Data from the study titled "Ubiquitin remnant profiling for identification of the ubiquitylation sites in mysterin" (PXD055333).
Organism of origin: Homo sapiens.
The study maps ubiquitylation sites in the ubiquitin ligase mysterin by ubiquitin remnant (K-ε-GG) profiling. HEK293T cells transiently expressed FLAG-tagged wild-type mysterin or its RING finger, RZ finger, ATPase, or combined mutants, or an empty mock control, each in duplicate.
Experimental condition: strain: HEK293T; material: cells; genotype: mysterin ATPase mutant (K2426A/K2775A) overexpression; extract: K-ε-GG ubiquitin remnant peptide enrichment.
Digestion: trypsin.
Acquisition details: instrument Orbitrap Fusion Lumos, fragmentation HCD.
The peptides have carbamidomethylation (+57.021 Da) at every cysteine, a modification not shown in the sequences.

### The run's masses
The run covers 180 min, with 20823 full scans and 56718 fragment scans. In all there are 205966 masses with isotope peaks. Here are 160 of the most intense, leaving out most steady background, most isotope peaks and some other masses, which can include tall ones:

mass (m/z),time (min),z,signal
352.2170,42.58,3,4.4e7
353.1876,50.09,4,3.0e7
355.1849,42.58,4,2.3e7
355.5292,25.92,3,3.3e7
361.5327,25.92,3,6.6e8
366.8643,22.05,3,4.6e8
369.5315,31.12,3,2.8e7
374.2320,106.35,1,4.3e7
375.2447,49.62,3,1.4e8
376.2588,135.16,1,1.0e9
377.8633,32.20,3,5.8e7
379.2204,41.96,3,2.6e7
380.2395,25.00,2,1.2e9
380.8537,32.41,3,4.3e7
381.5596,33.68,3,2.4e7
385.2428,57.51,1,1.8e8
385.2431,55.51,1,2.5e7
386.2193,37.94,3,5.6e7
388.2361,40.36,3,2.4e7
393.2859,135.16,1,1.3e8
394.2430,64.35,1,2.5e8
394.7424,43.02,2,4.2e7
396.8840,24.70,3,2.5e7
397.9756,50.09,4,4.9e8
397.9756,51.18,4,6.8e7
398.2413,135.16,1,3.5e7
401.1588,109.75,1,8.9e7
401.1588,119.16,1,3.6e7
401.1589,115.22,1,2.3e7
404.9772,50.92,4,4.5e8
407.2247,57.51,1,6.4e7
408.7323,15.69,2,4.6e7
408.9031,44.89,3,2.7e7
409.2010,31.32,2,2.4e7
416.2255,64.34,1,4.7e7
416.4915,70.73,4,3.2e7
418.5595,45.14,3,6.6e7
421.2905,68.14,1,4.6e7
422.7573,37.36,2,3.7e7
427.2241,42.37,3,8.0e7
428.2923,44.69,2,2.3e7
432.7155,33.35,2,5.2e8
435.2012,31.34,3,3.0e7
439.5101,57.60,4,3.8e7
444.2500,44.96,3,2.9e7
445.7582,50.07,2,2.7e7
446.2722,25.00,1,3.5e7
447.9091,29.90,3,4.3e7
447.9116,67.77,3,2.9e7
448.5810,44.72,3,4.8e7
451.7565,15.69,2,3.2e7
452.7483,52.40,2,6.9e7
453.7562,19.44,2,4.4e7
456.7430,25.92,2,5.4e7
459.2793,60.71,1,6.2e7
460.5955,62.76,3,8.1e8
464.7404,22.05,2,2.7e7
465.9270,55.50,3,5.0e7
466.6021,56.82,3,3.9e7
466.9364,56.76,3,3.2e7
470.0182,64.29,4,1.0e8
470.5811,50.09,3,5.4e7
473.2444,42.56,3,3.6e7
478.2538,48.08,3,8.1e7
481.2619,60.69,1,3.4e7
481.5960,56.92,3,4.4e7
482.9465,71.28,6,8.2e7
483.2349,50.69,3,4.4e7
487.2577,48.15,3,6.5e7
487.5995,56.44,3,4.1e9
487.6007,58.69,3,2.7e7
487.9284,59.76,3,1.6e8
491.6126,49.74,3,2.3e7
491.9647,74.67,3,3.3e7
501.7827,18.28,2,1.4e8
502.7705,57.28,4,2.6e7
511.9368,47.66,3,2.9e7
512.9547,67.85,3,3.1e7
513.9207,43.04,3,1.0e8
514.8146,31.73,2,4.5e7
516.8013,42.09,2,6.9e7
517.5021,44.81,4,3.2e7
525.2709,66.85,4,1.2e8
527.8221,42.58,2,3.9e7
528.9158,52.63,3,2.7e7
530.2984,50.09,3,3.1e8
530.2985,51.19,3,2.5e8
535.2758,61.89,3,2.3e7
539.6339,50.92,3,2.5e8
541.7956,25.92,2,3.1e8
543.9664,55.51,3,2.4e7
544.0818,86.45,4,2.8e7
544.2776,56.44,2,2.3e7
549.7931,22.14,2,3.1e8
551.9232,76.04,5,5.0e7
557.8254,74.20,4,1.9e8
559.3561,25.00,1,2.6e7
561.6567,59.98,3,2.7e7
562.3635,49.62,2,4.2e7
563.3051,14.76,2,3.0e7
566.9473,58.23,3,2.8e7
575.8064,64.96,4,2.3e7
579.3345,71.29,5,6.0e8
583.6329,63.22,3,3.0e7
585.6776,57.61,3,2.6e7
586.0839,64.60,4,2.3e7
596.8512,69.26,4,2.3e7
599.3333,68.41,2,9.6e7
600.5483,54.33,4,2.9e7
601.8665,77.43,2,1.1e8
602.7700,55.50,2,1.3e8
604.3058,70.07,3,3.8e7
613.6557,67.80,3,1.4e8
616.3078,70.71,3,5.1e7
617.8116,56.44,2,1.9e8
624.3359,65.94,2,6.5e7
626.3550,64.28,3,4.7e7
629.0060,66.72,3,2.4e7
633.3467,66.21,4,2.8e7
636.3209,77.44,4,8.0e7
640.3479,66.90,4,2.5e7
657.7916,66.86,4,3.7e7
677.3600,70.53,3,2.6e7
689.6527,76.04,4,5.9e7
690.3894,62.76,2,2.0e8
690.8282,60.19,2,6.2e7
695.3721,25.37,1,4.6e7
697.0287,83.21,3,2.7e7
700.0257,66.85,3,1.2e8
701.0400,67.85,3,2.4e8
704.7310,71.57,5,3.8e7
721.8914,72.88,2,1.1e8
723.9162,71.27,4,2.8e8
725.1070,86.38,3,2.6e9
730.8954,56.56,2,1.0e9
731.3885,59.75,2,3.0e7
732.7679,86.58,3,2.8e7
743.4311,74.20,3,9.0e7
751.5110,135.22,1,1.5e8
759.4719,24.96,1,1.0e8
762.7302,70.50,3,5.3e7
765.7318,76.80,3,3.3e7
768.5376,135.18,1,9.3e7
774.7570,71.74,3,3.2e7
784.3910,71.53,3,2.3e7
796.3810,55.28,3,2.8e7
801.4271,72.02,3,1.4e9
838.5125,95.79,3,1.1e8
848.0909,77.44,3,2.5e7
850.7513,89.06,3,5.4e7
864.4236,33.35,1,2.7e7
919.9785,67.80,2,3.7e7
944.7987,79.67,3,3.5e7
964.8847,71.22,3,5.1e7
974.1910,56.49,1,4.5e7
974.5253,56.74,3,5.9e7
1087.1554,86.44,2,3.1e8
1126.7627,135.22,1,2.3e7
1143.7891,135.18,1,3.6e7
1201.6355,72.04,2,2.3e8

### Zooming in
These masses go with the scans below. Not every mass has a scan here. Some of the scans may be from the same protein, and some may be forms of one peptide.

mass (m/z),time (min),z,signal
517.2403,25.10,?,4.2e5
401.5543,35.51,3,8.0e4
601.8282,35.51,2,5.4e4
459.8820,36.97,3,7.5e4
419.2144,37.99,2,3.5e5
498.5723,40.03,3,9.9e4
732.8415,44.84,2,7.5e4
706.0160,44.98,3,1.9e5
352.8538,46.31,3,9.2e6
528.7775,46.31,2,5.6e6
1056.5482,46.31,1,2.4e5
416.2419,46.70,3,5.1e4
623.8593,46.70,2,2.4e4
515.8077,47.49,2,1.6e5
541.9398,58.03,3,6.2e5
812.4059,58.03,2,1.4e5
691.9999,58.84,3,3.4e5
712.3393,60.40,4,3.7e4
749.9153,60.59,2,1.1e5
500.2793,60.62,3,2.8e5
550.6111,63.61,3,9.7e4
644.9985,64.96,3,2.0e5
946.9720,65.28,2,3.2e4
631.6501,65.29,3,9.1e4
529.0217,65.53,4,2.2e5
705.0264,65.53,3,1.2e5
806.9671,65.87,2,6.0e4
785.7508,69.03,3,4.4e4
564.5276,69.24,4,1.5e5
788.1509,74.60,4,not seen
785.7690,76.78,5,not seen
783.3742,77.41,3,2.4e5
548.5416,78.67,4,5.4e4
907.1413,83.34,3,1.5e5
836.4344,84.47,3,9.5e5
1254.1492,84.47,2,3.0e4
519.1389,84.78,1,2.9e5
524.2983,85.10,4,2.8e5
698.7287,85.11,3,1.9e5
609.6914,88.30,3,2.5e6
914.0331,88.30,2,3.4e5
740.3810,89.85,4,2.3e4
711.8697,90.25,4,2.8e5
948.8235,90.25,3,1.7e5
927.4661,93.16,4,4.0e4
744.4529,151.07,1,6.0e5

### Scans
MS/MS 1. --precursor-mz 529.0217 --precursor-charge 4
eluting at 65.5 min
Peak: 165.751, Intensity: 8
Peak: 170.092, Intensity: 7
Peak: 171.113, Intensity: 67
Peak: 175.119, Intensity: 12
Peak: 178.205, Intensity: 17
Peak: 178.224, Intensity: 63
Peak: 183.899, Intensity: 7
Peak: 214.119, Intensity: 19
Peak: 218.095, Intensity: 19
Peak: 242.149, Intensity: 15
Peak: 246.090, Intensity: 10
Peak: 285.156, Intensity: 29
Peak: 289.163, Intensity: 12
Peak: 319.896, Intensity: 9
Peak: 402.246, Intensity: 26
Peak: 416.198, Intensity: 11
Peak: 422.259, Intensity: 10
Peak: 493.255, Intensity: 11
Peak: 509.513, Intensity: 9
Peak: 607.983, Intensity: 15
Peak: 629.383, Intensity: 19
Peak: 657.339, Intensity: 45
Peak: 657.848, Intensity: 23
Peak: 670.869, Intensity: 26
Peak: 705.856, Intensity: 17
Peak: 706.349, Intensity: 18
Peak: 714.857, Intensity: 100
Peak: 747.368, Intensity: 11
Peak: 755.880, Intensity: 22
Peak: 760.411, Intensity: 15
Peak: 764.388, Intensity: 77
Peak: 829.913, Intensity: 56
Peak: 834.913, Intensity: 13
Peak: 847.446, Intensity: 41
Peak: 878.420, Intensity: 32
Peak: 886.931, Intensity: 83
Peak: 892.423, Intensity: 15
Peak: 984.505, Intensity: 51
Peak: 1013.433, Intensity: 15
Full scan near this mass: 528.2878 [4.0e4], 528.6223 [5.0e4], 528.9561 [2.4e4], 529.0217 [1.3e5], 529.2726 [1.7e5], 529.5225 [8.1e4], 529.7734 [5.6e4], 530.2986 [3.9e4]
Possible identities: {"GLAVNMVDSK[GG]HSMNILNR": "99%"}
From: ATP-dependent RNA helicase DDX19A (DDX19A, Q9NUU7) (or a close relative)
Fragment matches:
ion	m/z
b2+	171.11
y1+	175.12
int VN	214.12
int NM-CO	218.10
b3+	242.15
int NM	246.09
int AVN	285.16
y2+	289.16
y3+	402.25
int AVNM	416.20
y10++	657.34
y11-H2O++	705.86
y11-NH3++	706.35
y11++	714.86
y12-NH3++	755.88
y6+	760.41
y12++	764.39
y13++	829.91
y7+	847.45
y14-NH3++	878.42
y14++	886.93
y8+	984.51

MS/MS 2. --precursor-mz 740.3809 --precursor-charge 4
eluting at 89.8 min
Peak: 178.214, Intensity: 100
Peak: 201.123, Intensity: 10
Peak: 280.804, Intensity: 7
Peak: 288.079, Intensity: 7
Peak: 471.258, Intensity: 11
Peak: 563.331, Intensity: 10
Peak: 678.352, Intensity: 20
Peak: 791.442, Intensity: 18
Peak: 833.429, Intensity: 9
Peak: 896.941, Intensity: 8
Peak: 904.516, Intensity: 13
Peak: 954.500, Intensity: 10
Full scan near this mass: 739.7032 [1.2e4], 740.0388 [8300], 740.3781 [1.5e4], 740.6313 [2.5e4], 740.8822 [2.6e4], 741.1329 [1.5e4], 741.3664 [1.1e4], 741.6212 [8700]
Possible identities: {"DLK[GG]PSNLAVNEDCELK[GG]ILDFGLAR": "35%"}
From: Mitogen-activated protein kinase 14 (MAPK14, Q16539), if the peptide is right
Fragment matches:
ion	m/z
a2+	201.12
b3+	471.26
y5+	563.33
y6+	678.35
y7+	791.44
y14++	896.94
y8+	904.52

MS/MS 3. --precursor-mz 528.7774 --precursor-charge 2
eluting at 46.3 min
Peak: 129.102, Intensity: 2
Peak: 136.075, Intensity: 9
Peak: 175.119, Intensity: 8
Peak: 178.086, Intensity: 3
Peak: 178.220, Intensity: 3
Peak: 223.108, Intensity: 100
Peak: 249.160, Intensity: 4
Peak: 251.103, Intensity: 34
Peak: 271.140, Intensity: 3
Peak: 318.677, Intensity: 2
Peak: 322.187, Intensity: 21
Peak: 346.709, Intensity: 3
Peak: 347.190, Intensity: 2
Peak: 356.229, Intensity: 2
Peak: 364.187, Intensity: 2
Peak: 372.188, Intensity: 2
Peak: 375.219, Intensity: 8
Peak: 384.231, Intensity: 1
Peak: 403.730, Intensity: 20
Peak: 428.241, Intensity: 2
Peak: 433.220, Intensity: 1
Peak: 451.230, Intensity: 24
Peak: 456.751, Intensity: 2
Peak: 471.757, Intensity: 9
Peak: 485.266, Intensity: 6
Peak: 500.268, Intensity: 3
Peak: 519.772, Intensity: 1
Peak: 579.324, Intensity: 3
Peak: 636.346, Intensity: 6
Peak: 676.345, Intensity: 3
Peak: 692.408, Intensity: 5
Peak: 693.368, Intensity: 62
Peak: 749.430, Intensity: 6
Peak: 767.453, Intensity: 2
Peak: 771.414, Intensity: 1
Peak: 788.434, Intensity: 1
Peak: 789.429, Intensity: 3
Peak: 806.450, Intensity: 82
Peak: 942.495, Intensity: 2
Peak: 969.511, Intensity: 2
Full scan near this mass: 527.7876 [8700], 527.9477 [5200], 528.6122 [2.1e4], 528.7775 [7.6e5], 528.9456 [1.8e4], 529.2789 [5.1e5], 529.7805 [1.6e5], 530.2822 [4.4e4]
Possible identities: {"SYLK[GG]EFR": "99%"}
From: Very-long-chain enoyl-CoA reductase (TECR, Q9NZ01)
Fragment matches:
ion	m/z
Imm-Y	136.08
y1+	175.12
a2+	223.11
b2+	251.10
y2+	322.19
y4++	347.19
int LK[GG]	356.23
b3+	364.19
int K[GG]E	372.19
y5++	403.73
y3-H2O+	433.22
y3+	451.23
y6++	485.27
prec-H2O++	519.77
y4-NH3+	676.35
y4+	693.37
y5-H2O+	788.43
y5-NH3+	789.43
y5+	806.45
y6+	969.51

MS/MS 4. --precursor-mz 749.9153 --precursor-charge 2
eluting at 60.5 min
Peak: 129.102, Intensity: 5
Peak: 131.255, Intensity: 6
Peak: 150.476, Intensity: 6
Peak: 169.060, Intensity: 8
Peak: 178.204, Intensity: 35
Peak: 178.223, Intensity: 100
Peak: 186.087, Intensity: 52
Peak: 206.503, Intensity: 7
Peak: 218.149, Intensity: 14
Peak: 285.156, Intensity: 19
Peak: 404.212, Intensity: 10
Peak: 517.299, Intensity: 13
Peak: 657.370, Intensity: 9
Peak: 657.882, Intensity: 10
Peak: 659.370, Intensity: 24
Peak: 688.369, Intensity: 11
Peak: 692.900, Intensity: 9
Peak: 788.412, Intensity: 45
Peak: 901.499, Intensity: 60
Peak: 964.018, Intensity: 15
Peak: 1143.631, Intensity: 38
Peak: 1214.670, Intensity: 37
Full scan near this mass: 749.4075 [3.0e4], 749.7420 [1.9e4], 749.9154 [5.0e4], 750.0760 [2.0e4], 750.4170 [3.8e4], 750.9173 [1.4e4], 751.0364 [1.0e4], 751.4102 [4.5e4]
Possible identities: {"GQVAK[GG]LEAALGEAK": "99%"}
From: Prelamin-A/C (LMNA, P02545)
Fragment matches:
ion	m/z
y1-H2O+	129.10
b2-NH3+	169.06
b2+	186.09
y2+	218.15
b3+	285.16
y4+	404.21
y5+	517.30
y12++	657.37
y7+	659.37
y8+	788.41
y9+	901.50
y10+	1143.63
y11+	1214.67

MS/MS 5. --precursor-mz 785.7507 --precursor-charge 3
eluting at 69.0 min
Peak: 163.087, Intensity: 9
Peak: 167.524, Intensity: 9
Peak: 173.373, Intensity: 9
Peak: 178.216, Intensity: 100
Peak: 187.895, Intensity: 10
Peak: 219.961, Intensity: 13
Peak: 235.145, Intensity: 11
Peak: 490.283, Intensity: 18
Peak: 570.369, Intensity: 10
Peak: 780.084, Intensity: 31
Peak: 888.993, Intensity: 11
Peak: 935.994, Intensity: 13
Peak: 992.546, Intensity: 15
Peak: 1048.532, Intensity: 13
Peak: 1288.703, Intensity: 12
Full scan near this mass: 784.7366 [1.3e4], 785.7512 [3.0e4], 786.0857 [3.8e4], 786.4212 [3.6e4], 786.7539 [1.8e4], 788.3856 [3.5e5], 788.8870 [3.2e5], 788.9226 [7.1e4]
Possible identities: {"EK[GG]LCFLDKVEPHATIAEIK": "55%"}
From: Very-long-chain enoyl-CoA reductase (TECR, Q9NZ01), if the peptide is right
Fragment matches:
ion	m/z
y9++	490.28
prec-NH3+++	780.08
y16++	935.99
y17++	992.55
b17++	1048.53

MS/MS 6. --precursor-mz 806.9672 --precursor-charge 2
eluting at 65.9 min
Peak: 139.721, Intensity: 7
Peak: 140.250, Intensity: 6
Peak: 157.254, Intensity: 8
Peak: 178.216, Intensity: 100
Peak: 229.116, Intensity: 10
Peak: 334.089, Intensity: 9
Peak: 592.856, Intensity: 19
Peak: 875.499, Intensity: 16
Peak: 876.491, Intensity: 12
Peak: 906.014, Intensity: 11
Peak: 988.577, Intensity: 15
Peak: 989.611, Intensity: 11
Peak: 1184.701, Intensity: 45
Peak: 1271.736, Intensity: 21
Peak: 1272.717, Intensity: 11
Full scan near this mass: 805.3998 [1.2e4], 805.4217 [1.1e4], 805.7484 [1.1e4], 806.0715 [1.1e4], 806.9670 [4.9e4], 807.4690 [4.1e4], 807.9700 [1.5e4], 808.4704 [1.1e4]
Possible identities: {"IDISPVLLQK[GG]GSTK": "75%", "IDISPVLLQKGSTK[GG]": "10%"}
From: Double-strand break repair protein MRE11 (MRE11, P49959)
Fragment matches under the best match:
ion	m/z
b2+	229.12
y10++	592.86
y7+	875.50
y8+	988.58
y10+	1184.70
y11+	1271.74

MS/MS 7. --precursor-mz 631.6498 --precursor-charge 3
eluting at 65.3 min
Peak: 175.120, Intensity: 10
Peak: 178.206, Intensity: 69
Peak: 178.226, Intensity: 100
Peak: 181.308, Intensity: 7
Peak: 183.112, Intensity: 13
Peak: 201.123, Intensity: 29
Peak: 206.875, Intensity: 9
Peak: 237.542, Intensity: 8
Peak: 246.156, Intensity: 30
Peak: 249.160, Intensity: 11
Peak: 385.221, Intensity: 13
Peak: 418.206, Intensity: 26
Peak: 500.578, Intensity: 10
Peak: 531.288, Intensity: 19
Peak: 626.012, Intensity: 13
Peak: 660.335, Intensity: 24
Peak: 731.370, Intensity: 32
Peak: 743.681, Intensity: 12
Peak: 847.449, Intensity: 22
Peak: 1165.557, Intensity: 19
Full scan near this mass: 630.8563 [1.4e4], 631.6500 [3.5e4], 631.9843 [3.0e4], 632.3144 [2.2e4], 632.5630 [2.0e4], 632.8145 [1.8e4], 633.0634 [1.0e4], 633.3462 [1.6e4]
Possible identities: {"EVSGIK[GG]AAYEAELGDAR": "90%"}
From: Prelamin-A/C (LMNA, P02545)
Fragment matches:
ion	m/z
y1+	175.12
a2+	201.12
y2+	246.16
int K[GG]AA	385.22
y4+	418.21
y5+	531.29
y6+	660.34
y7+	731.37
y11+	1165.56

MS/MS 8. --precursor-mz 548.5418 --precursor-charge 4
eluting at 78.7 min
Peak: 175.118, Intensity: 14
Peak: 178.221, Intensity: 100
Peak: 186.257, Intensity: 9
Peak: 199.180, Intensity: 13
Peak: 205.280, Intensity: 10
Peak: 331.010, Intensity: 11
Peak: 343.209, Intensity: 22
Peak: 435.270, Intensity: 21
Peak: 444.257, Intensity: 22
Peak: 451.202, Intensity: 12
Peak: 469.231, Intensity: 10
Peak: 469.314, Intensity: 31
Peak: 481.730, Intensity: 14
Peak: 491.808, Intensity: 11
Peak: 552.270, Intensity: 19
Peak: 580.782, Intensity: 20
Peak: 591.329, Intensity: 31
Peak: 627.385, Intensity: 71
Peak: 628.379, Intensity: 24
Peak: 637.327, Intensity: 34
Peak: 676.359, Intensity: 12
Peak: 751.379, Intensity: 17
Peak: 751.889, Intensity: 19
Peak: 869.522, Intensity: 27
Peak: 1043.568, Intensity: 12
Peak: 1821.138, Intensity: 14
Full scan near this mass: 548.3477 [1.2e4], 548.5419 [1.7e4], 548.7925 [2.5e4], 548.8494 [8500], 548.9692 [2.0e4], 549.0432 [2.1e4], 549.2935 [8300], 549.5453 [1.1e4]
Possible identities: {"HMK[GG]HENVIGLLDVFTPAR": "90%"}
From: Mitogen-activated protein kinase 14 (MAPK14, Q16539)
Fragment matches:
ion	m/z
y1+	175.12
y3+	343.21
y4+	444.26
b8++	552.27
b9++	580.78
y5+	591.33
b10++	637.33
b12++	751.38

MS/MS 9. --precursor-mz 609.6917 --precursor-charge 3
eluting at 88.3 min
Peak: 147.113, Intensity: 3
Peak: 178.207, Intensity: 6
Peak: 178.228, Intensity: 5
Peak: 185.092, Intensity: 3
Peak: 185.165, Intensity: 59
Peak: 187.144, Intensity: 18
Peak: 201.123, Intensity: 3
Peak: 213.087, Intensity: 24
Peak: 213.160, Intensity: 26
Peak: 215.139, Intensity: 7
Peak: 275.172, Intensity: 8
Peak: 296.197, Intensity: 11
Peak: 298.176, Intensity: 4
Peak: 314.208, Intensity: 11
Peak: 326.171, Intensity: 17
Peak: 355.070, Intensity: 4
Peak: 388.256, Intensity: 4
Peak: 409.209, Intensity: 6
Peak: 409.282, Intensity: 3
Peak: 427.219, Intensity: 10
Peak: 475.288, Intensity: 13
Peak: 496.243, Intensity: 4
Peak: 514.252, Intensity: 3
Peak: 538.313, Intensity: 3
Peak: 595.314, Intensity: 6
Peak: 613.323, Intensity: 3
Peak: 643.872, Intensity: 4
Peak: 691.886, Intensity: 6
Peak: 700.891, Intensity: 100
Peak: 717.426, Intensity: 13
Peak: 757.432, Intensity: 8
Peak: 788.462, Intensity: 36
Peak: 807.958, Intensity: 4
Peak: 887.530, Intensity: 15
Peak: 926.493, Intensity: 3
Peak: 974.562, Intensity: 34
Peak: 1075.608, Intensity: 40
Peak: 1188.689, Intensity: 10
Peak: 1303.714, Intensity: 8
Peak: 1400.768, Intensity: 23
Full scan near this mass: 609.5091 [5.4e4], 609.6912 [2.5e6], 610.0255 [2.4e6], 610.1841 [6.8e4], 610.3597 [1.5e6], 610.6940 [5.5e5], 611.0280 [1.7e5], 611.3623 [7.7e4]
Possible identities: {"LVTLPDITSVAK[GG]SLGAK": "99%"}
From: Serine dehydratase-like (SDSL, Q96GA7)
Fragment matches:
ion	m/z
y1+	147.11
int PD-CO	185.09
a2+	185.17
int TL-CO	187.14
y2-NH3+	201.12
int PD	213.09
b2+	213.16
int TL	215.14
y3+	275.17
b3-H2O+	296.20
b3+	314.21
int LPD	326.17
y4+	388.26
b4-H2O+	409.28
int TLPD	427.22
y5+	475.29
int PDITS	514.25
y10++	538.31
int PDITSV	613.32
y13-H2O++	691.89
y13++	700.89
y6+	717.43
y14++	757.43
y7+	788.46
y15++	807.96
y8+	887.53
y9+	974.56
y10+	1075.61
y11+	1188.69
y12+	1303.71
y13+	1400.77

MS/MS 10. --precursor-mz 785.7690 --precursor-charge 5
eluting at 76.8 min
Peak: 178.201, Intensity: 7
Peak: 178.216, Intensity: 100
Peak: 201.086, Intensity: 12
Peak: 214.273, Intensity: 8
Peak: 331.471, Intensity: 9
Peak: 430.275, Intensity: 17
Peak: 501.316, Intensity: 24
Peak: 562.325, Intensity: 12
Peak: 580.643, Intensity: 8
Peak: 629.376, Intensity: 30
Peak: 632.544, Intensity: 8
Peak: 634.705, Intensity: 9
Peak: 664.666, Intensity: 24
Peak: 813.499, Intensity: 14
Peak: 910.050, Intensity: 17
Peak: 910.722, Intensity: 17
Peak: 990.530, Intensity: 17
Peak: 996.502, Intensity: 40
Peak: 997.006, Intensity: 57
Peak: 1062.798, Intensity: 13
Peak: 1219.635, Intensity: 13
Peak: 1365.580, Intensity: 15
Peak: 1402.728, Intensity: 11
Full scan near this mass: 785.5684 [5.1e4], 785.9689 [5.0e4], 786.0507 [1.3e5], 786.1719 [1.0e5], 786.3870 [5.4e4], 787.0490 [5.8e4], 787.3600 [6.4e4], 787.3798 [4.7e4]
Possible identities: {"AAHEALGQFCCALHK[GG]ACQSCPSEPNTAALQAALAR selected as M+1": "60%"}
From: Importin-4 (IPO4, Q8TEX9), if the peptide is right
Fragment matches:
ion	m/z
y4+	430.28
y5+	501.32
y6+	629.38
y8+	813.50
b23+++	910.05

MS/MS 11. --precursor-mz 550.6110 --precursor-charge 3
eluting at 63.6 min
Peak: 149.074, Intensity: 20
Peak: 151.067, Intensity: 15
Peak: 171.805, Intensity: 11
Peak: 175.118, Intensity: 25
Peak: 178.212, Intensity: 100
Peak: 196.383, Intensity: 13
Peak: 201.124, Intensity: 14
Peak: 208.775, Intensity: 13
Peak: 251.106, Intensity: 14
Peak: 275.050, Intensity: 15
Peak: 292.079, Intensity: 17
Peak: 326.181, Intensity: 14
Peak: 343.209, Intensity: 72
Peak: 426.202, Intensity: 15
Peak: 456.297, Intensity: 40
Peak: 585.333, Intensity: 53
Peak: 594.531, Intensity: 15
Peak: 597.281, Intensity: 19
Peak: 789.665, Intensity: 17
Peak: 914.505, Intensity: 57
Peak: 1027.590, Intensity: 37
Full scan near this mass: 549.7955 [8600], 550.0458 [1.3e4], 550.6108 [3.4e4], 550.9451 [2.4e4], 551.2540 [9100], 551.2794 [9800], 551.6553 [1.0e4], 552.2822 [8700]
Possible identities: {"MCSLMLSK[GG]ELPAR": "99%"}
From: Eukaryotic translation initiation factor 4 gamma 2 (EIF4G2, P78344)
Fragment matches:
ion	m/z
y1+	175.12
int SL	201.12
b2+	292.08
y3-NH3+	326.18
y3+	343.21
y4+	456.30
y5+	585.33
y7+	914.51
y8+	1027.59

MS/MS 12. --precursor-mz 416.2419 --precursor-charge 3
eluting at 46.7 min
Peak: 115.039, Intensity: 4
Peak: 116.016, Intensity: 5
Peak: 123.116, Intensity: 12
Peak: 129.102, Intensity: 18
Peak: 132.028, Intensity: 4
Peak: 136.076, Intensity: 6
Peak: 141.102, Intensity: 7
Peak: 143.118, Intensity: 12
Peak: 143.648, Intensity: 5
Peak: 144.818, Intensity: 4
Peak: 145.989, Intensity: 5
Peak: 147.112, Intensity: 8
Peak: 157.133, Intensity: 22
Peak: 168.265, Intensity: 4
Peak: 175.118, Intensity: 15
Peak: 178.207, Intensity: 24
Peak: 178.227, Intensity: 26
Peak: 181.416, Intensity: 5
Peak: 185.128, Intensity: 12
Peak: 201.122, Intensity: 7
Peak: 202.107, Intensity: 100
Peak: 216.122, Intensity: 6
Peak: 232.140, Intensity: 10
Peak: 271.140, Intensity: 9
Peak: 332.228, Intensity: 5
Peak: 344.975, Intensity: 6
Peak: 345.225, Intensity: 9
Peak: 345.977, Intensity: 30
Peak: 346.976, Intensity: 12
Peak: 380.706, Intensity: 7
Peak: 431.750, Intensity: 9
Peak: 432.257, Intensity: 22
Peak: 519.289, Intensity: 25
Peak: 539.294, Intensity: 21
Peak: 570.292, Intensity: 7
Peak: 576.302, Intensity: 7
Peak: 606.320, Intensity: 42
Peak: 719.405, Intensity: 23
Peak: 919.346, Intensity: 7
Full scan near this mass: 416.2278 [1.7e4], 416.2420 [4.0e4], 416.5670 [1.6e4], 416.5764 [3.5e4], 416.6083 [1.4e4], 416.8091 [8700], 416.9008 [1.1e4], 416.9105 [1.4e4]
Possible identities: {"LATK[GG]LSSSLGR": "99%"}
From: Rhotekin (RTKN, Q9BST9)
Fragment matches:
ion	m/z
a2+	157.13
y1+	175.12
b2+	185.13
y2+	232.14
y3+	345.23
y4+	432.26
y5+	519.29
y6+	606.32
y7+	719.41

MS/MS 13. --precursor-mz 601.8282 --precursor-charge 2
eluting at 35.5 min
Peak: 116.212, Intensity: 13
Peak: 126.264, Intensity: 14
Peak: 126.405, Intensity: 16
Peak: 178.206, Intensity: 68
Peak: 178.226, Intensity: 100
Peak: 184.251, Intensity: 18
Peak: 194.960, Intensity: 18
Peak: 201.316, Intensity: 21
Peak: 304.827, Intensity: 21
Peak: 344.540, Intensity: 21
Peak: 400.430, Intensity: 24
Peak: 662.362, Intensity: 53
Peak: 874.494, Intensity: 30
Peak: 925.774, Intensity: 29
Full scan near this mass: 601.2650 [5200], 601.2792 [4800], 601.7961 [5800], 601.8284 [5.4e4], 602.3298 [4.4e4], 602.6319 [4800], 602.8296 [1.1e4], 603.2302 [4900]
Possible identities: {"EAQVLGK[GG]TSR": "60%"}
From: Rhotekin (RTKN, Q9BST9), if the peptide is right
Fragment matches:
ion	m/z
y5+	662.36
y7+	874.49

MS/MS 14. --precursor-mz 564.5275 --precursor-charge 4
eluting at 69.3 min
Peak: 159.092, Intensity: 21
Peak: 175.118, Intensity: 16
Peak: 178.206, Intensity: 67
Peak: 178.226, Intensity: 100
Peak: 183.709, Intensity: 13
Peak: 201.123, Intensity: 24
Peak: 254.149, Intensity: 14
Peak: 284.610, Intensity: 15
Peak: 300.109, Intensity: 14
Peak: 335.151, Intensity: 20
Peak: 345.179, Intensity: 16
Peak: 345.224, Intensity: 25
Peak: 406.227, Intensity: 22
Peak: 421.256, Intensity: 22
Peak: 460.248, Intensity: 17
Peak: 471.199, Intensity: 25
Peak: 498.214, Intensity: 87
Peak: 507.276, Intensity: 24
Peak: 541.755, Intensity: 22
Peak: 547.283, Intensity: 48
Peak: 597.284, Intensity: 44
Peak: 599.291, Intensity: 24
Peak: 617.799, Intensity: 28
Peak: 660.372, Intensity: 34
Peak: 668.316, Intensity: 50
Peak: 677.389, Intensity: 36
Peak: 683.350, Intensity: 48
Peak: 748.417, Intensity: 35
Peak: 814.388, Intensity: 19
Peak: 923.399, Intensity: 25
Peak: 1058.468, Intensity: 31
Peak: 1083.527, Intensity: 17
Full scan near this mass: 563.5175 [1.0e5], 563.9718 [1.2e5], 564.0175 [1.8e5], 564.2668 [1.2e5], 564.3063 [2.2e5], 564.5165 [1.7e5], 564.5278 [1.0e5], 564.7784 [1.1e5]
Possible identities: {"WLHNEDQMAVEK[GG]LSDGIR": "90%"}
From: Transaldolase (TALDO1, P37837)
Fragment matches:
ion	m/z
Imm-W	159.09
y1+	175.12
y3+	345.22
y4+	460.25
y8-H2O++	507.28
y5+	547.28
b14+++	599.29
y6+	660.37
b7+	923.40

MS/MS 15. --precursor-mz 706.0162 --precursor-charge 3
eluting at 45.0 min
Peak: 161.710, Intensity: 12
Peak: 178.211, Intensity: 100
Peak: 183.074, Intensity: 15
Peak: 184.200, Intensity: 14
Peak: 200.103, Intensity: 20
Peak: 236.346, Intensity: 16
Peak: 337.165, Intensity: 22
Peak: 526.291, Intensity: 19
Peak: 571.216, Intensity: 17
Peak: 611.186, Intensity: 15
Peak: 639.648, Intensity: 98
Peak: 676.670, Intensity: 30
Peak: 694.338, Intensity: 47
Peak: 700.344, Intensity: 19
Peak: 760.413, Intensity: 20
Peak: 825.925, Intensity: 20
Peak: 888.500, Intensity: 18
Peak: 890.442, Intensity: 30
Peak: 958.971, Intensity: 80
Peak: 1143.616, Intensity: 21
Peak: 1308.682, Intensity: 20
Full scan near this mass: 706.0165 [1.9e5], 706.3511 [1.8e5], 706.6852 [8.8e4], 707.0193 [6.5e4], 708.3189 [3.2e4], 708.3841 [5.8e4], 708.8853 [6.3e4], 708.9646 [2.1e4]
Possible identities: {"AQHEDQVEQYKK[GG]ELEK": "75%", "AQHEDQVEQYK[GG]KELEK": "10%", "AQHEDQVEQYKKELEK[GG]": "5%"}
From: Prelamin-A/C (LMNA, P02545)
Fragment matches under the best match:
ion	m/z
b2-NH3+	183.07
b2+	200.10
b3+	337.17
y7++	526.29
y14+++	639.65
prec-NH3+++	700.34
y5+	760.41
y12++	825.93
y6+	888.50
y13++	890.44
y14++	958.97
y9+	1308.68

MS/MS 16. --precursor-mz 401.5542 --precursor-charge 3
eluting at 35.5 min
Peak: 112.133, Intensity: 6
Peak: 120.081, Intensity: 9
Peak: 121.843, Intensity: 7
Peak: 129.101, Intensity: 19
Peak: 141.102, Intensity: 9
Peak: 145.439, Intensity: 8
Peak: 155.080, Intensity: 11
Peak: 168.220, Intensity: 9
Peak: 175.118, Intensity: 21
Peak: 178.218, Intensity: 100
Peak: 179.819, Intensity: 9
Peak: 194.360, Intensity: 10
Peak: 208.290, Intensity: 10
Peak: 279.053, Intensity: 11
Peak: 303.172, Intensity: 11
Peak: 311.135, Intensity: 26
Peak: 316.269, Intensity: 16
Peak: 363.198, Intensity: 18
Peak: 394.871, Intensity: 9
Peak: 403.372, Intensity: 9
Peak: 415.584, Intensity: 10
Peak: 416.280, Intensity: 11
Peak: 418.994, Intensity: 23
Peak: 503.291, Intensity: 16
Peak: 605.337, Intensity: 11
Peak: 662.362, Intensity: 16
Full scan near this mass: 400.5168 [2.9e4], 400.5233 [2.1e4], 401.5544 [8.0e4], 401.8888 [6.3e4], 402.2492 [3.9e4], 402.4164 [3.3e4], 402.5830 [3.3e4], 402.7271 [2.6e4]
Possible identities: {"EAQVLGK[GG]TSR": "90%"}
From: Rhotekin (RTKN, Q9BST9)
Fragment matches:
ion	m/z
y1+	175.12
y4++	303.17
b3-H2O+	311.14
y3+	363.20
y4+	605.34
y5+	662.36

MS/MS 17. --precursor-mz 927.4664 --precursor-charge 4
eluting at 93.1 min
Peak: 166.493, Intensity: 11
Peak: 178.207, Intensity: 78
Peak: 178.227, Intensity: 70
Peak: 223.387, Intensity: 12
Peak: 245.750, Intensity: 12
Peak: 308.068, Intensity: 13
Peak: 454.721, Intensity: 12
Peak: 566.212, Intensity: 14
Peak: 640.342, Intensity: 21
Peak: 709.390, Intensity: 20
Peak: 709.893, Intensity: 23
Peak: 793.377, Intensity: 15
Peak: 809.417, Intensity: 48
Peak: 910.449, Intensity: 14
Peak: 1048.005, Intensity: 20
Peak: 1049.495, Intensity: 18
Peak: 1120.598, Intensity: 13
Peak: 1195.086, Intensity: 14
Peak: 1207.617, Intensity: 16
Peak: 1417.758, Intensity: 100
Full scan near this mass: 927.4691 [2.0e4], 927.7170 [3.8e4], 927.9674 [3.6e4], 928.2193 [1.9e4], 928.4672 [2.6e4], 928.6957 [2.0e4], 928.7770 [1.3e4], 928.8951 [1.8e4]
Possible identities: {"HKSDVEIPATVTAFSFEDDTVPLSPLK[GG]YMAQR": "60%"}
From: Gamma-adducin (ADD3, Q9UEY8), if the peptide is right
Fragment matches:
ion	m/z
y11++	709.39
y11++ M+1	709.89
b7+	809.42
y6+	910.45
y8+	1120.60
y9+	1207.62
y11+	1417.76

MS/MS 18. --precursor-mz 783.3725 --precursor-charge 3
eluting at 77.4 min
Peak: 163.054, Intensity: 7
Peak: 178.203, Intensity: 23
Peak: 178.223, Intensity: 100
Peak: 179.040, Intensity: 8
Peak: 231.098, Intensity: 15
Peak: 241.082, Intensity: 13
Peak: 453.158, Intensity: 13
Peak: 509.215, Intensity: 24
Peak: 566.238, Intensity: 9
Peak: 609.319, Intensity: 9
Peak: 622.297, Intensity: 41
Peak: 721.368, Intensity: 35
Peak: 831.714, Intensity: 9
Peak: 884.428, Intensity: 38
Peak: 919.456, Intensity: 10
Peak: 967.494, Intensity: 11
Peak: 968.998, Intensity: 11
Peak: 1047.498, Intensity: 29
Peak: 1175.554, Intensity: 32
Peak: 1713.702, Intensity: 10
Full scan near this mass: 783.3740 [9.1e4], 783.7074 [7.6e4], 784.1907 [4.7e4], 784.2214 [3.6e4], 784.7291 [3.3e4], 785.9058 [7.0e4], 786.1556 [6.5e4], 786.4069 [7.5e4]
Possible identities: {"EEETLDTIK[GG]QYYVLCSSR": "90%"}
From: ATP-dependent RNA helicase DDX19A (DDX19A, Q9NUU7) (or a close relative)
Fragment matches:
ion	m/z
a2+	231.10
b2-H2O+	241.08
y4+	509.22
y5+	622.30
y6+	721.37
y7+	884.43
y8+	1047.50
y9+	1175.55

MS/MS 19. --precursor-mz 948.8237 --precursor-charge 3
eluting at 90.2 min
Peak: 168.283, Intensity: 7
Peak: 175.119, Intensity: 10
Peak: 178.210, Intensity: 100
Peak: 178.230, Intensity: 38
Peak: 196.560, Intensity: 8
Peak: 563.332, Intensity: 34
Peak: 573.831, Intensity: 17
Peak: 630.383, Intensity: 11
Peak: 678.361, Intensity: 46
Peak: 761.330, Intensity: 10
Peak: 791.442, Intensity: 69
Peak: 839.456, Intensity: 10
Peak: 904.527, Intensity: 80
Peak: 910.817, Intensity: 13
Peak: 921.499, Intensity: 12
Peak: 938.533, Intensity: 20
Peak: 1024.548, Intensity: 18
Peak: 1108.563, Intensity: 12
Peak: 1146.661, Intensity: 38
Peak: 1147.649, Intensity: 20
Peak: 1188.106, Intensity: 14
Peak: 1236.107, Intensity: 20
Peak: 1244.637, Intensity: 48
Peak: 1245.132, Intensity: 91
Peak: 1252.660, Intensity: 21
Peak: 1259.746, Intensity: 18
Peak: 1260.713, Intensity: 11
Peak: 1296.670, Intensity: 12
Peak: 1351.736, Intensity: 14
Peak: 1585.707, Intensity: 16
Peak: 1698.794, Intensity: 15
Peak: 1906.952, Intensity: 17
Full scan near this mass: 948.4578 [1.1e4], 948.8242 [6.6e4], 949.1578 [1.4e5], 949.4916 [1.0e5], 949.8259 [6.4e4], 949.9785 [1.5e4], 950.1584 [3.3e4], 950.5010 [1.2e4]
Possible identities: {"DLKPSNLAVNEDCELK[GG]ILDFGLAR": "90%"}
From: Mitogen-activated protein kinase 14 (MAPK14, Q16539)
Fragment matches:
ion	m/z
y1+	175.12
y5+	563.33
y9++	573.83
y10++	630.38
y6+	678.36
y7+	791.44
b8+	839.46
y8+	904.53
b9-NH3+	921.50
b9+	938.53
y9+	1146.66
y21-NH3++	1236.11
y21++	1244.64
y21++ M+1	1245.13
y10+	1259.75
b14+	1585.71
b15+	1698.79
y15+	1906.95

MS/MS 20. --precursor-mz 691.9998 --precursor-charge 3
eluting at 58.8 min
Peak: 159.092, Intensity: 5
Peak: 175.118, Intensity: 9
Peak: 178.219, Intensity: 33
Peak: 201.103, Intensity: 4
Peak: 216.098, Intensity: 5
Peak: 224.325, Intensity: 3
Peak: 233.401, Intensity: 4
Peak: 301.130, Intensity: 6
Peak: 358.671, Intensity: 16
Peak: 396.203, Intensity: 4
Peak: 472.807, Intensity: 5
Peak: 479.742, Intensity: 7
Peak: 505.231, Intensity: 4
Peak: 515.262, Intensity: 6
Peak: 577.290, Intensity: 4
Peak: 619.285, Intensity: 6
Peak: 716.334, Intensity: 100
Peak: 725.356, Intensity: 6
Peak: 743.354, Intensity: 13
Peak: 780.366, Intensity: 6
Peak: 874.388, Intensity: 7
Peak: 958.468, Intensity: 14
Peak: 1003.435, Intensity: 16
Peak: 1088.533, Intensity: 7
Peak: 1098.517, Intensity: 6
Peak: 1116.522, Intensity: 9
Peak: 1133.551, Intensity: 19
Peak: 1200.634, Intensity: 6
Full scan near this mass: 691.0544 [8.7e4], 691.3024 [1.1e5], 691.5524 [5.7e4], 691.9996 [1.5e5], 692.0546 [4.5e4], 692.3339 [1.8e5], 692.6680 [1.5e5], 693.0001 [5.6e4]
Possible identities: unassigned

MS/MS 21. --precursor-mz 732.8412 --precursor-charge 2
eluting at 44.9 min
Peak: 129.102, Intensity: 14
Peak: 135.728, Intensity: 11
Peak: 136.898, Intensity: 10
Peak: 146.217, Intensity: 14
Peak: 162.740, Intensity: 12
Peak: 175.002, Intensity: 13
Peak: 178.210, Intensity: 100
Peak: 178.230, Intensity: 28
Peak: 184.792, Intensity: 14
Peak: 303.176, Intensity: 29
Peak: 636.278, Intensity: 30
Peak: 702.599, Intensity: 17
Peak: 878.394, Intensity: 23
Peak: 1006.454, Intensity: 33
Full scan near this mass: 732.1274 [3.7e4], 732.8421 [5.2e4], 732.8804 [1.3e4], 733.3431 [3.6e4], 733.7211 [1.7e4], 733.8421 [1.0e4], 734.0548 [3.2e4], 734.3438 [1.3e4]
Possible identities: {"[Acetyl]-SSK[GG]QEIMSDQR": "90%"}
From: ESF1 homolog (ESF1, Q9H501)
Fragment matches:
ion	m/z
y2+	303.18
y5+	636.28
y7+	878.39
y8+	1006.45

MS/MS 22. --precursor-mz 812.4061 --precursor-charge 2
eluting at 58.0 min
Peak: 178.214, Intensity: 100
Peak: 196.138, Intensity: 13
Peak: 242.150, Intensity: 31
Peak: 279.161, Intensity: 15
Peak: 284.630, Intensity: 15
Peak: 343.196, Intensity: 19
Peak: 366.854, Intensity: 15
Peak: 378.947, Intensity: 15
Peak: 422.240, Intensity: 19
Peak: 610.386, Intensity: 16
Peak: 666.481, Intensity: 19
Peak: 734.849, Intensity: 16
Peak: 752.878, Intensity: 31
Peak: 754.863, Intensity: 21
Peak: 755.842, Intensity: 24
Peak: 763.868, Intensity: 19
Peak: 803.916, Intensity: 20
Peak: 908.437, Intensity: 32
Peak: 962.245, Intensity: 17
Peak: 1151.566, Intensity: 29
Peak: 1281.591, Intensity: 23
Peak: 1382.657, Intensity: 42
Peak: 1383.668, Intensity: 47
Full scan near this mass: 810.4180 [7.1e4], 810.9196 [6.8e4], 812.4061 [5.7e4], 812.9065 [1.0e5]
Possible identities: {"LQTMK[GG]EELDFQK": "90%"}
From: Prelamin-A/C (LMNA, P02545)
Fragment matches:
ion	m/z
b2+	242.15
b3+	343.20
y3+	422.24
y7+	908.44
y10+	1382.66
y10+ M+1	1383.67

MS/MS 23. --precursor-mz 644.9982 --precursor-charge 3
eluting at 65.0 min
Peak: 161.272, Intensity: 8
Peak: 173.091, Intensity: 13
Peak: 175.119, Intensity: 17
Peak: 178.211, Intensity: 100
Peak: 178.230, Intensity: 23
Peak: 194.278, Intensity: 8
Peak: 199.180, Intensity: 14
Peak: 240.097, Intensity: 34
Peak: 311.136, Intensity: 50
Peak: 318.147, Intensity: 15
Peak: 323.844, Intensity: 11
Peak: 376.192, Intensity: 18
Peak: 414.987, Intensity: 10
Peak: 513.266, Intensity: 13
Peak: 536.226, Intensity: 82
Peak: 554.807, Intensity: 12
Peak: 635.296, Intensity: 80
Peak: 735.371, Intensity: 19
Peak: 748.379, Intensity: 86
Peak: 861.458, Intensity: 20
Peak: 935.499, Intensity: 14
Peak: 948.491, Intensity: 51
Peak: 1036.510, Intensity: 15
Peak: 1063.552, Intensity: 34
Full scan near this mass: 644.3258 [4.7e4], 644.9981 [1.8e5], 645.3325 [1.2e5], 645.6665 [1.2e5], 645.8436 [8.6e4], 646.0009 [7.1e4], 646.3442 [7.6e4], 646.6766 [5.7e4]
Possible identities: {"EQALEATK[GG]SLLVCNSR": "90%"}
From: Rhotekin (RTKN, Q9BST9)
Fragment matches:
ion	m/z
int AT	173.09
y1+	175.12
b2-H2O+	240.10
b3-H2O+	311.14
y5++	318.15
y3+	376.19
y4+	536.23
y5+	635.30
y6+	748.38
y7+	861.46
y8+	948.49

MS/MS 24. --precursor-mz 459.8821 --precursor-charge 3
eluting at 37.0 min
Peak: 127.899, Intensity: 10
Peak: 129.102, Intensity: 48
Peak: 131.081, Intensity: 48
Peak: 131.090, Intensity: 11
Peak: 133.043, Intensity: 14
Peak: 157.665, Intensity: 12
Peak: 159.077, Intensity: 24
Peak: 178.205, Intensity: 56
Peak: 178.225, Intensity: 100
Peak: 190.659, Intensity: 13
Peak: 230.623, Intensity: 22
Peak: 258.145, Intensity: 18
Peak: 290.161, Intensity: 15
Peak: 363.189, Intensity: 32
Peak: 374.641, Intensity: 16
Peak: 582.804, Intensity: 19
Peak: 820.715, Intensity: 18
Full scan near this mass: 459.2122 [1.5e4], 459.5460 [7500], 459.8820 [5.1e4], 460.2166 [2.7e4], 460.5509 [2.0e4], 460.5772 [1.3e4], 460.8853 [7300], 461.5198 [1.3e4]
Possible identities: {"KGSELTCPEDNK": "40%"}
From: Filamin-A-interacting protein 1 (FILIP1, Q7Z7B0), if the peptide is right
Fragment matches:
ion	m/z
y1-H2O+	129.10
y2++	131.08
Imm-C(cam)	133.04
b5++	258.15

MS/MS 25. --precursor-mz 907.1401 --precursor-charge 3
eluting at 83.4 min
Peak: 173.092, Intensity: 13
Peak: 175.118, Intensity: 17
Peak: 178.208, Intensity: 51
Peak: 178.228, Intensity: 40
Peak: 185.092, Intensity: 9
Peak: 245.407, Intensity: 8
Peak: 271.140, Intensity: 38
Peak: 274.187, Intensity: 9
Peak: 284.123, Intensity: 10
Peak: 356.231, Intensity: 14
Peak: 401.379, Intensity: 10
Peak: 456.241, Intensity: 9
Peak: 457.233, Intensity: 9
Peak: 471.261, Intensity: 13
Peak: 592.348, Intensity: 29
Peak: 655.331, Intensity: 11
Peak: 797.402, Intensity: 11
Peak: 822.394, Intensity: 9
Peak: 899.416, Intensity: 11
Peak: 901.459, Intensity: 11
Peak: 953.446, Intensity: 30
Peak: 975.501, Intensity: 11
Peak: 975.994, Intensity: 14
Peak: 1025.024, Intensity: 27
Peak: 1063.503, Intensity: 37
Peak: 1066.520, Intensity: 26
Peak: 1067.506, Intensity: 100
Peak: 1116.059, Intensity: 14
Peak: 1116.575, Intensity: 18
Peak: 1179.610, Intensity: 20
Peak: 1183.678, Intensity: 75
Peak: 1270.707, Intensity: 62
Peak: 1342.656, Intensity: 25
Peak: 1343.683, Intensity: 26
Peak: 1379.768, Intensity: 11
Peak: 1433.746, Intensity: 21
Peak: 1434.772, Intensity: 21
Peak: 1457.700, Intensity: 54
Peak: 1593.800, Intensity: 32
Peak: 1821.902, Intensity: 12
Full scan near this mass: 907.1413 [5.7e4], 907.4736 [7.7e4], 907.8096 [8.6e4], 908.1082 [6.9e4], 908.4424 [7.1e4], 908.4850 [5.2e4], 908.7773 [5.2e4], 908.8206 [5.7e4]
Possible identities: {"TAIGNTLVQDICYSPDTQK[GG]LLVR": "99%"}
From: Phenazine biosynthesis-like domain-containing protein (PBLD, P30039)
Fragment matches:
ion	m/z
b2+	173.09
y1+	175.12
y2+	274.19
int LVQD	456.24
b5+	457.23
y9++	592.35
y12++	797.40
prec-NH3+++	901.46
y15++	975.50
y16++	1025.02
y9+	1183.68
y10+	1270.71
y12+	1593.80
y14+	1821.90

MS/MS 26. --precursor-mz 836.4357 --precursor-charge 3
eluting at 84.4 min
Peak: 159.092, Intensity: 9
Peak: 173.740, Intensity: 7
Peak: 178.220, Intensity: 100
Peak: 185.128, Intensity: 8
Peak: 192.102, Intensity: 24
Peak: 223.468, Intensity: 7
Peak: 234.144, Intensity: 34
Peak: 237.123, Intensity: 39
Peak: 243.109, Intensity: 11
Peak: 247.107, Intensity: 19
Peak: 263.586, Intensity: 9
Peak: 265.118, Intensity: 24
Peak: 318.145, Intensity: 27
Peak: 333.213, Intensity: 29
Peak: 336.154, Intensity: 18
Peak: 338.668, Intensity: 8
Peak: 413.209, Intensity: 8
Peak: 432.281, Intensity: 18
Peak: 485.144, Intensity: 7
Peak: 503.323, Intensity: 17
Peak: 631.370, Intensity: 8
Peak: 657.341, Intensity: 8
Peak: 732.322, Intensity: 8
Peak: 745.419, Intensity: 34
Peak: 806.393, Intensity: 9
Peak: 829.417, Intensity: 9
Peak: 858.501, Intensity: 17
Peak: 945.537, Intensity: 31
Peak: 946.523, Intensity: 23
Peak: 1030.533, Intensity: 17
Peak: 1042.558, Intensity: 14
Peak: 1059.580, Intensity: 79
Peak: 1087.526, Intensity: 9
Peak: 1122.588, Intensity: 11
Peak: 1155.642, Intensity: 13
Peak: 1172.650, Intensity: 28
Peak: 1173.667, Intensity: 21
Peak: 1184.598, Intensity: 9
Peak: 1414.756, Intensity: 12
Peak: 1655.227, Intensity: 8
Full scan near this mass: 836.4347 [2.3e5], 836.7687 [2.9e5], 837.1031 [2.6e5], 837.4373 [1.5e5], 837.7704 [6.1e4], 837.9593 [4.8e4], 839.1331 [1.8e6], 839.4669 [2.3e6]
Possible identities: {"YTALDK[GG]WTNQLNSLNQAVVSK": "99%"}
From: COP9 signalosome complex subunit 2 (COPS2, P61201)
Fragment matches:
ion	m/z
Imm-W	159.09
int AL	185.13
y2+	234.14
a2+	237.12
int NQ	243.11
b2-H2O+	247.11
b2+	265.12
b3-H2O+	318.15
y3+	333.21
b3+	336.15
y4+	432.28
y5+	503.32
y6+	631.37
y7+	745.42
b6+	806.39
y8+	858.50
y9+	945.54
y10-NH3+	1042.56
y10+	1059.58
y11-NH3+	1155.64
y11+	1172.65
y13+	1414.76

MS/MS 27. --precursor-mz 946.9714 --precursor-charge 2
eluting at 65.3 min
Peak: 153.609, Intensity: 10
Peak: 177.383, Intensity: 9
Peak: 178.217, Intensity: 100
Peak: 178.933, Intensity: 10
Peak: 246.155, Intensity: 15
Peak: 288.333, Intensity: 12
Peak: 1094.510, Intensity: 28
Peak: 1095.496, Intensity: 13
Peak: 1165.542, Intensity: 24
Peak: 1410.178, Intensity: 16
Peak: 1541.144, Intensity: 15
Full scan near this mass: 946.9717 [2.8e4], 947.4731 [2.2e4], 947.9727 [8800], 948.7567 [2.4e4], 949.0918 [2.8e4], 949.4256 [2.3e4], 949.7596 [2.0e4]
Possible identities: {"EVSGIK[GG]AAYEAELGDAR": "60%"}
From: Prelamin-A/C (LMNA, P02545), if the peptide is right
Fragment matches:
ion	m/z
y2+	246.16
y10+	1094.51
y11+	1165.54

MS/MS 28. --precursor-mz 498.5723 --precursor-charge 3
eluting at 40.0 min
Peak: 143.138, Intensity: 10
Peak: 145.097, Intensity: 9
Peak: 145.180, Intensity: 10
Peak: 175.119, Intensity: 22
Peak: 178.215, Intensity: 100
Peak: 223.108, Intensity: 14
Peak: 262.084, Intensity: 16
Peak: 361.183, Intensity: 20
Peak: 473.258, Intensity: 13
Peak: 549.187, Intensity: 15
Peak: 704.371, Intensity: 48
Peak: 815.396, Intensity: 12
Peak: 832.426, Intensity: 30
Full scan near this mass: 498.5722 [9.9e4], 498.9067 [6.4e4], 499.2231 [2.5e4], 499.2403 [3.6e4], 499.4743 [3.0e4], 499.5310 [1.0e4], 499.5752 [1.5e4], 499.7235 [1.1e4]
Possible identities: {"TCATDLQTK[GG]ADR": "99%"}
From: 3'(2'),5'-bisphosphate nucleotidase 1 (BPNT1, O95861)
Fragment matches:
ion	m/z
y1+	175.12
b2+	262.08
y3+	361.18
y7++	473.26
y5+	704.37
y6-NH3+	815.40
y6+	832.43

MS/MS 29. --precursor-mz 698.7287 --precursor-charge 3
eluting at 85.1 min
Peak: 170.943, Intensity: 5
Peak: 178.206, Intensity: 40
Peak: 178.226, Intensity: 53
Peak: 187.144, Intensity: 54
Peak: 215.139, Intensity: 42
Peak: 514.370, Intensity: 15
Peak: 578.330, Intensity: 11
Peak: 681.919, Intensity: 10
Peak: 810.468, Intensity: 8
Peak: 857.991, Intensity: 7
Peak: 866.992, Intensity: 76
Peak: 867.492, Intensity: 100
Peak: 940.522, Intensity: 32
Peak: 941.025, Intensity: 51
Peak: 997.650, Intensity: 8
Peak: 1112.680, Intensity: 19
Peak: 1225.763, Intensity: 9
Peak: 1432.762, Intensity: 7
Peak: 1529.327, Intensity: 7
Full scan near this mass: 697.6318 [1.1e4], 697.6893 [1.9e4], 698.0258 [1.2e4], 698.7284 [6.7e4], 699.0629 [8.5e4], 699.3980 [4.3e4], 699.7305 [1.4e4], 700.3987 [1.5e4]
Possible identities: {"TLFPGTDHIDQLK[GG]LILR": "90%"}
From: Mitogen-activated protein kinase 14 (MAPK14, Q16539)
Fragment matches:
ion	m/z
a2+	187.14
b2+	215.14
y4+	514.37
y14+++	578.33
y10++	681.92
y14-H2O++	857.99
y14++	866.99
y14++ M+1	867.49
y15++	940.52
y15++ M+1	941.03
y7+	997.65
y8+	1112.68
y9+	1225.76

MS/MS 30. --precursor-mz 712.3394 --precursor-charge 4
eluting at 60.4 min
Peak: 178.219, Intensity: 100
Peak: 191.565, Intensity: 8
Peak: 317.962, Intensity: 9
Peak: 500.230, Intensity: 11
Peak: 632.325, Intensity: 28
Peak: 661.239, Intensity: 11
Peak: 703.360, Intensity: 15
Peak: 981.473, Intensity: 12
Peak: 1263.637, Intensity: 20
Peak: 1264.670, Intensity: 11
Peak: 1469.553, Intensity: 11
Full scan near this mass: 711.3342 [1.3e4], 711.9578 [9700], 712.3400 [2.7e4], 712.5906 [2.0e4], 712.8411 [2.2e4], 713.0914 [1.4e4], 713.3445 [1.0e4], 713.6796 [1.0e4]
Possible identities: {"LAEDAPNFDGPAAEGQPGQK[GG]QSTTFR": "60%"}
From: Eukaryotic translation initiation factor 4 gamma 2 (EIF4G2, P78344), if the peptide is right
Fragment matches:
ion	m/z
b5+	500.23
y10++	632.33
y10+	1263.64

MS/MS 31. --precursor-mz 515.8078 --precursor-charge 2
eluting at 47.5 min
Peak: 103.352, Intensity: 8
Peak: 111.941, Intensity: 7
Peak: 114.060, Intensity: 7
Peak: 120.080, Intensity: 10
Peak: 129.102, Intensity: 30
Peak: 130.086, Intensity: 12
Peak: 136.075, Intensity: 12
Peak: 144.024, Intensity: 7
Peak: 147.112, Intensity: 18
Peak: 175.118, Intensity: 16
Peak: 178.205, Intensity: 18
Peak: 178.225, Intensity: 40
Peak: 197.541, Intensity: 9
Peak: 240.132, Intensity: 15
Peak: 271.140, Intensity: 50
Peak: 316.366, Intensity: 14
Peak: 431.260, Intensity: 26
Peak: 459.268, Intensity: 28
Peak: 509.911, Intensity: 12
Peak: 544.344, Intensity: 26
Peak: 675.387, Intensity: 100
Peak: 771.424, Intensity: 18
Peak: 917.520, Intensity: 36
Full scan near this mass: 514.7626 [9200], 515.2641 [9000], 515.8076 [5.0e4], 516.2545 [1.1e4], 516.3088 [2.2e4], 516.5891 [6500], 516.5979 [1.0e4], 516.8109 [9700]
Possible identities: {"IK[GG]MLGNIK": "99%"}
From: Eukaryotic translation initiation factor 4 gamma 2 (EIF4G2, P78344)
Fragment matches:
ion	m/z
y1-H2O+	129.10
y1-NH3+	130.09
y1+	147.11
y4+	431.26
y7++	459.27
y5+	544.34
y6+	675.39
b6+	771.42
y7+	917.52

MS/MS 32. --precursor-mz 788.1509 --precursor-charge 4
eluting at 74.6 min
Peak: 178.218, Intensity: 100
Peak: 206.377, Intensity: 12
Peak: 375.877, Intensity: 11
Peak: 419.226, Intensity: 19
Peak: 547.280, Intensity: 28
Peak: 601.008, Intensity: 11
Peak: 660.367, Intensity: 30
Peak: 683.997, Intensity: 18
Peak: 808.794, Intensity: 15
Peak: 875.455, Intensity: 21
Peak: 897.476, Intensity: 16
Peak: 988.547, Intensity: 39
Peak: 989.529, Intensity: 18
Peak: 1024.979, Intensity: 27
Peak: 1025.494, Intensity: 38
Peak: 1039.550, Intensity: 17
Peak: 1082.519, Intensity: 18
Possible identities: {"FMK[GG]SQGLSQLYHNQSQGLLSQLQGQSK": "60%"}
From: Eukaryotic translation initiation factor 4 gamma 2 (EIF4G2, P78344), if the peptide is right
Fragment matches:
ion	m/z
y4+	419.23
y5+	547.28
y6+	660.37
y8+	875.46
y9+	988.55
b17++	1024.98

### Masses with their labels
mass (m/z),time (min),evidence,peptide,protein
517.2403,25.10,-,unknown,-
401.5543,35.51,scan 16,EAQVLGK[GG]TSR,RTKN
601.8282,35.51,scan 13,EAQVLGK[GG]TSR (uncertain),"RTKN, if the peptide is right"
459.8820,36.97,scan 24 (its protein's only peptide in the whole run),KGSELTCPEDNK (only a guess),"FILIP1, if the peptide is right (rests on one peptide)"
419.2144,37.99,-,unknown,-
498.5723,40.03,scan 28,TCATDLQTK[GG]ADR,BPNT1
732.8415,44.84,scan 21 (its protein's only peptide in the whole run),[Acetyl]-SSK[GG]QEIMSDQR,ESF1 (rests on one peptide)
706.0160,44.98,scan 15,AQHEDQVEQYKK[GG]ELEK (site uncertain),LMNA
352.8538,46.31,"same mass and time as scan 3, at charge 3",SYLK[GG]EFR,TECR
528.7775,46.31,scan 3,SYLK[GG]EFR,TECR
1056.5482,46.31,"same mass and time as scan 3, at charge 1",SYLK[GG]EFR,TECR
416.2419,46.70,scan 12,LATK[GG]LSSSLGR,RTKN
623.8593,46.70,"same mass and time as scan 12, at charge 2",LATK[GG]LSSSLGR,RTKN
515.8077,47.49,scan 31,IK[GG]MLGNIK,EIF4G2
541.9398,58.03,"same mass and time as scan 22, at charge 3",LQTMK[GG]EELDFQK,LMNA
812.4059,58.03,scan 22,LQTMK[GG]EELDFQK,LMNA
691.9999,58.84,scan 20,unknown,-
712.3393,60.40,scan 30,LAEDAPNFDGPAAEGQPGQK[GG]QSTTFR (uncertain),"EIF4G2, if the peptide is right"
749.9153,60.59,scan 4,GQVAK[GG]LEAALGEAK,LMNA
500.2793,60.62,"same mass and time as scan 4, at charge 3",GQVAK[GG]LEAALGEAK,LMNA
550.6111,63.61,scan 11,MCSLMLSK[GG]ELPAR,EIF4G2
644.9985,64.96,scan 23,EQALEATK[GG]SLLVCNSR,RTKN
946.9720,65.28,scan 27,EVSGIK[GG]AAYEAELGDAR (uncertain),"LMNA, if the peptide is right"
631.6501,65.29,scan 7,EVSGIK[GG]AAYEAELGDAR,LMNA
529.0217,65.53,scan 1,GLAVNMVDSK[GG]HSMNILNR,DDX19A (or a close relative)
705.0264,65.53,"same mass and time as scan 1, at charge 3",GLAVNMVDSK[GG]HSMNILNR,DDX19A (or a close relative)
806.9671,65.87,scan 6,IDISPVLLQK[GG]GSTK (site uncertain),MRE11
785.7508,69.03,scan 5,EK[GG]LCFLDKVEPHATIAEIK (uncertain),"TECR, if the peptide is right"
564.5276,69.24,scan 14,WLHNEDQMAVEK[GG]LSDGIR,TALDO1
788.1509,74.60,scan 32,FMK[GG]SQGLSQLYHNQSQGLLSQLQGQSK (uncertain),"EIF4G2, if the peptide is right"
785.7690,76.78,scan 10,AAHEALGQFCCALHK[GG]ACQSCPSEPNTAALQAALAR selected as M+1 (uncertain),"IPO4, if the peptide is right"
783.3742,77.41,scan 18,EEETLDTIK[GG]QYYVLCSSR,DDX19A (or a close relative)
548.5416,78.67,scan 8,HMK[GG]HENVIGLLDVFTPAR,MAPK14
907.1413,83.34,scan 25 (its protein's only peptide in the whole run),TAIGNTLVQDICYSPDTQK[GG]LLVR,PBLD (rests on one peptide)
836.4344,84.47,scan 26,YTALDK[GG]WTNQLNSLNQAVVSK,COPS2
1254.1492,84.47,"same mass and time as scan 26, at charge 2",YTALDK[GG]WTNQLNSLNQAVVSK,COPS2
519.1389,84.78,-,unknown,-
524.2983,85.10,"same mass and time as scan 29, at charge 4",TLFPGTDHIDQLK[GG]LILR,MAPK14
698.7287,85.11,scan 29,TLFPGTDHIDQLK[GG]LILR,MAPK14
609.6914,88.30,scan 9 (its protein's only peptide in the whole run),LVTLPDITSVAK[GG]SLGAK,SDSL (rests on one peptide)
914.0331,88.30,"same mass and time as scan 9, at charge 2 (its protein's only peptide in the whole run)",LVTLPDITSVAK[GG]SLGAK,SDSL (rests on one peptide)
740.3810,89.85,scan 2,DLK[GG]PSNLAVNEDCELK[GG]ILDFGLAR (only a guess),"MAPK14, if the peptide is right"
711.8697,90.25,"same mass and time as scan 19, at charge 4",DLKPSNLAVNEDCELK[GG]ILDFGLAR,MAPK14
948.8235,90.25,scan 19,DLKPSNLAVNEDCELK[GG]ILDFGLAR,MAPK14
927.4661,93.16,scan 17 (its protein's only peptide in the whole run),HKSDVEIPATVTAFSFEDDTVPLSPLK[GG]YMAQR (uncertain),"ADD3, if the peptide is right (rests on one peptide)"
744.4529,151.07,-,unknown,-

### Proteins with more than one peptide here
- Scans 1 and 18: 2 peptides of ATP-dependent RNA helicase DDX19A (DDX19A, Q9NUU7). These scans cover residues 299-316 and 436-453 of its 478 residues. Each could also come from a close relative.
- Scans 4, 7, 15 and 22: 4 peptides of Prelamin-A/C (LMNA, P02545). These scans cover residues 73-89, 167-180, 197-208 and 250-265 of its 664 residues. Scan 27 may belong here too.
- Scans 8, 19 and 29: 3 peptides of Mitogen-activated protein kinase 14 (MAPK14, Q16539). These scans cover residues 77-94, 150-173 and 221-237 of its 360 residues. Scan 2 may belong here too.
- Scans 11 and 31: 2 peptides of Eukaryotic translation initiation factor 4 gamma 2 (EIF4G2, P78344). These scans cover residues 205-212 and 281-293 of its 907 residues. Scans 30 and 32 may belong here too.
- Scans 12, 16 and 23: 3 peptides of Rhotekin (RTKN, Q9BST9). These scans cover residues 66-81, 94-103 and 213-223 of its 563 residues. Scan 13 may belong here too.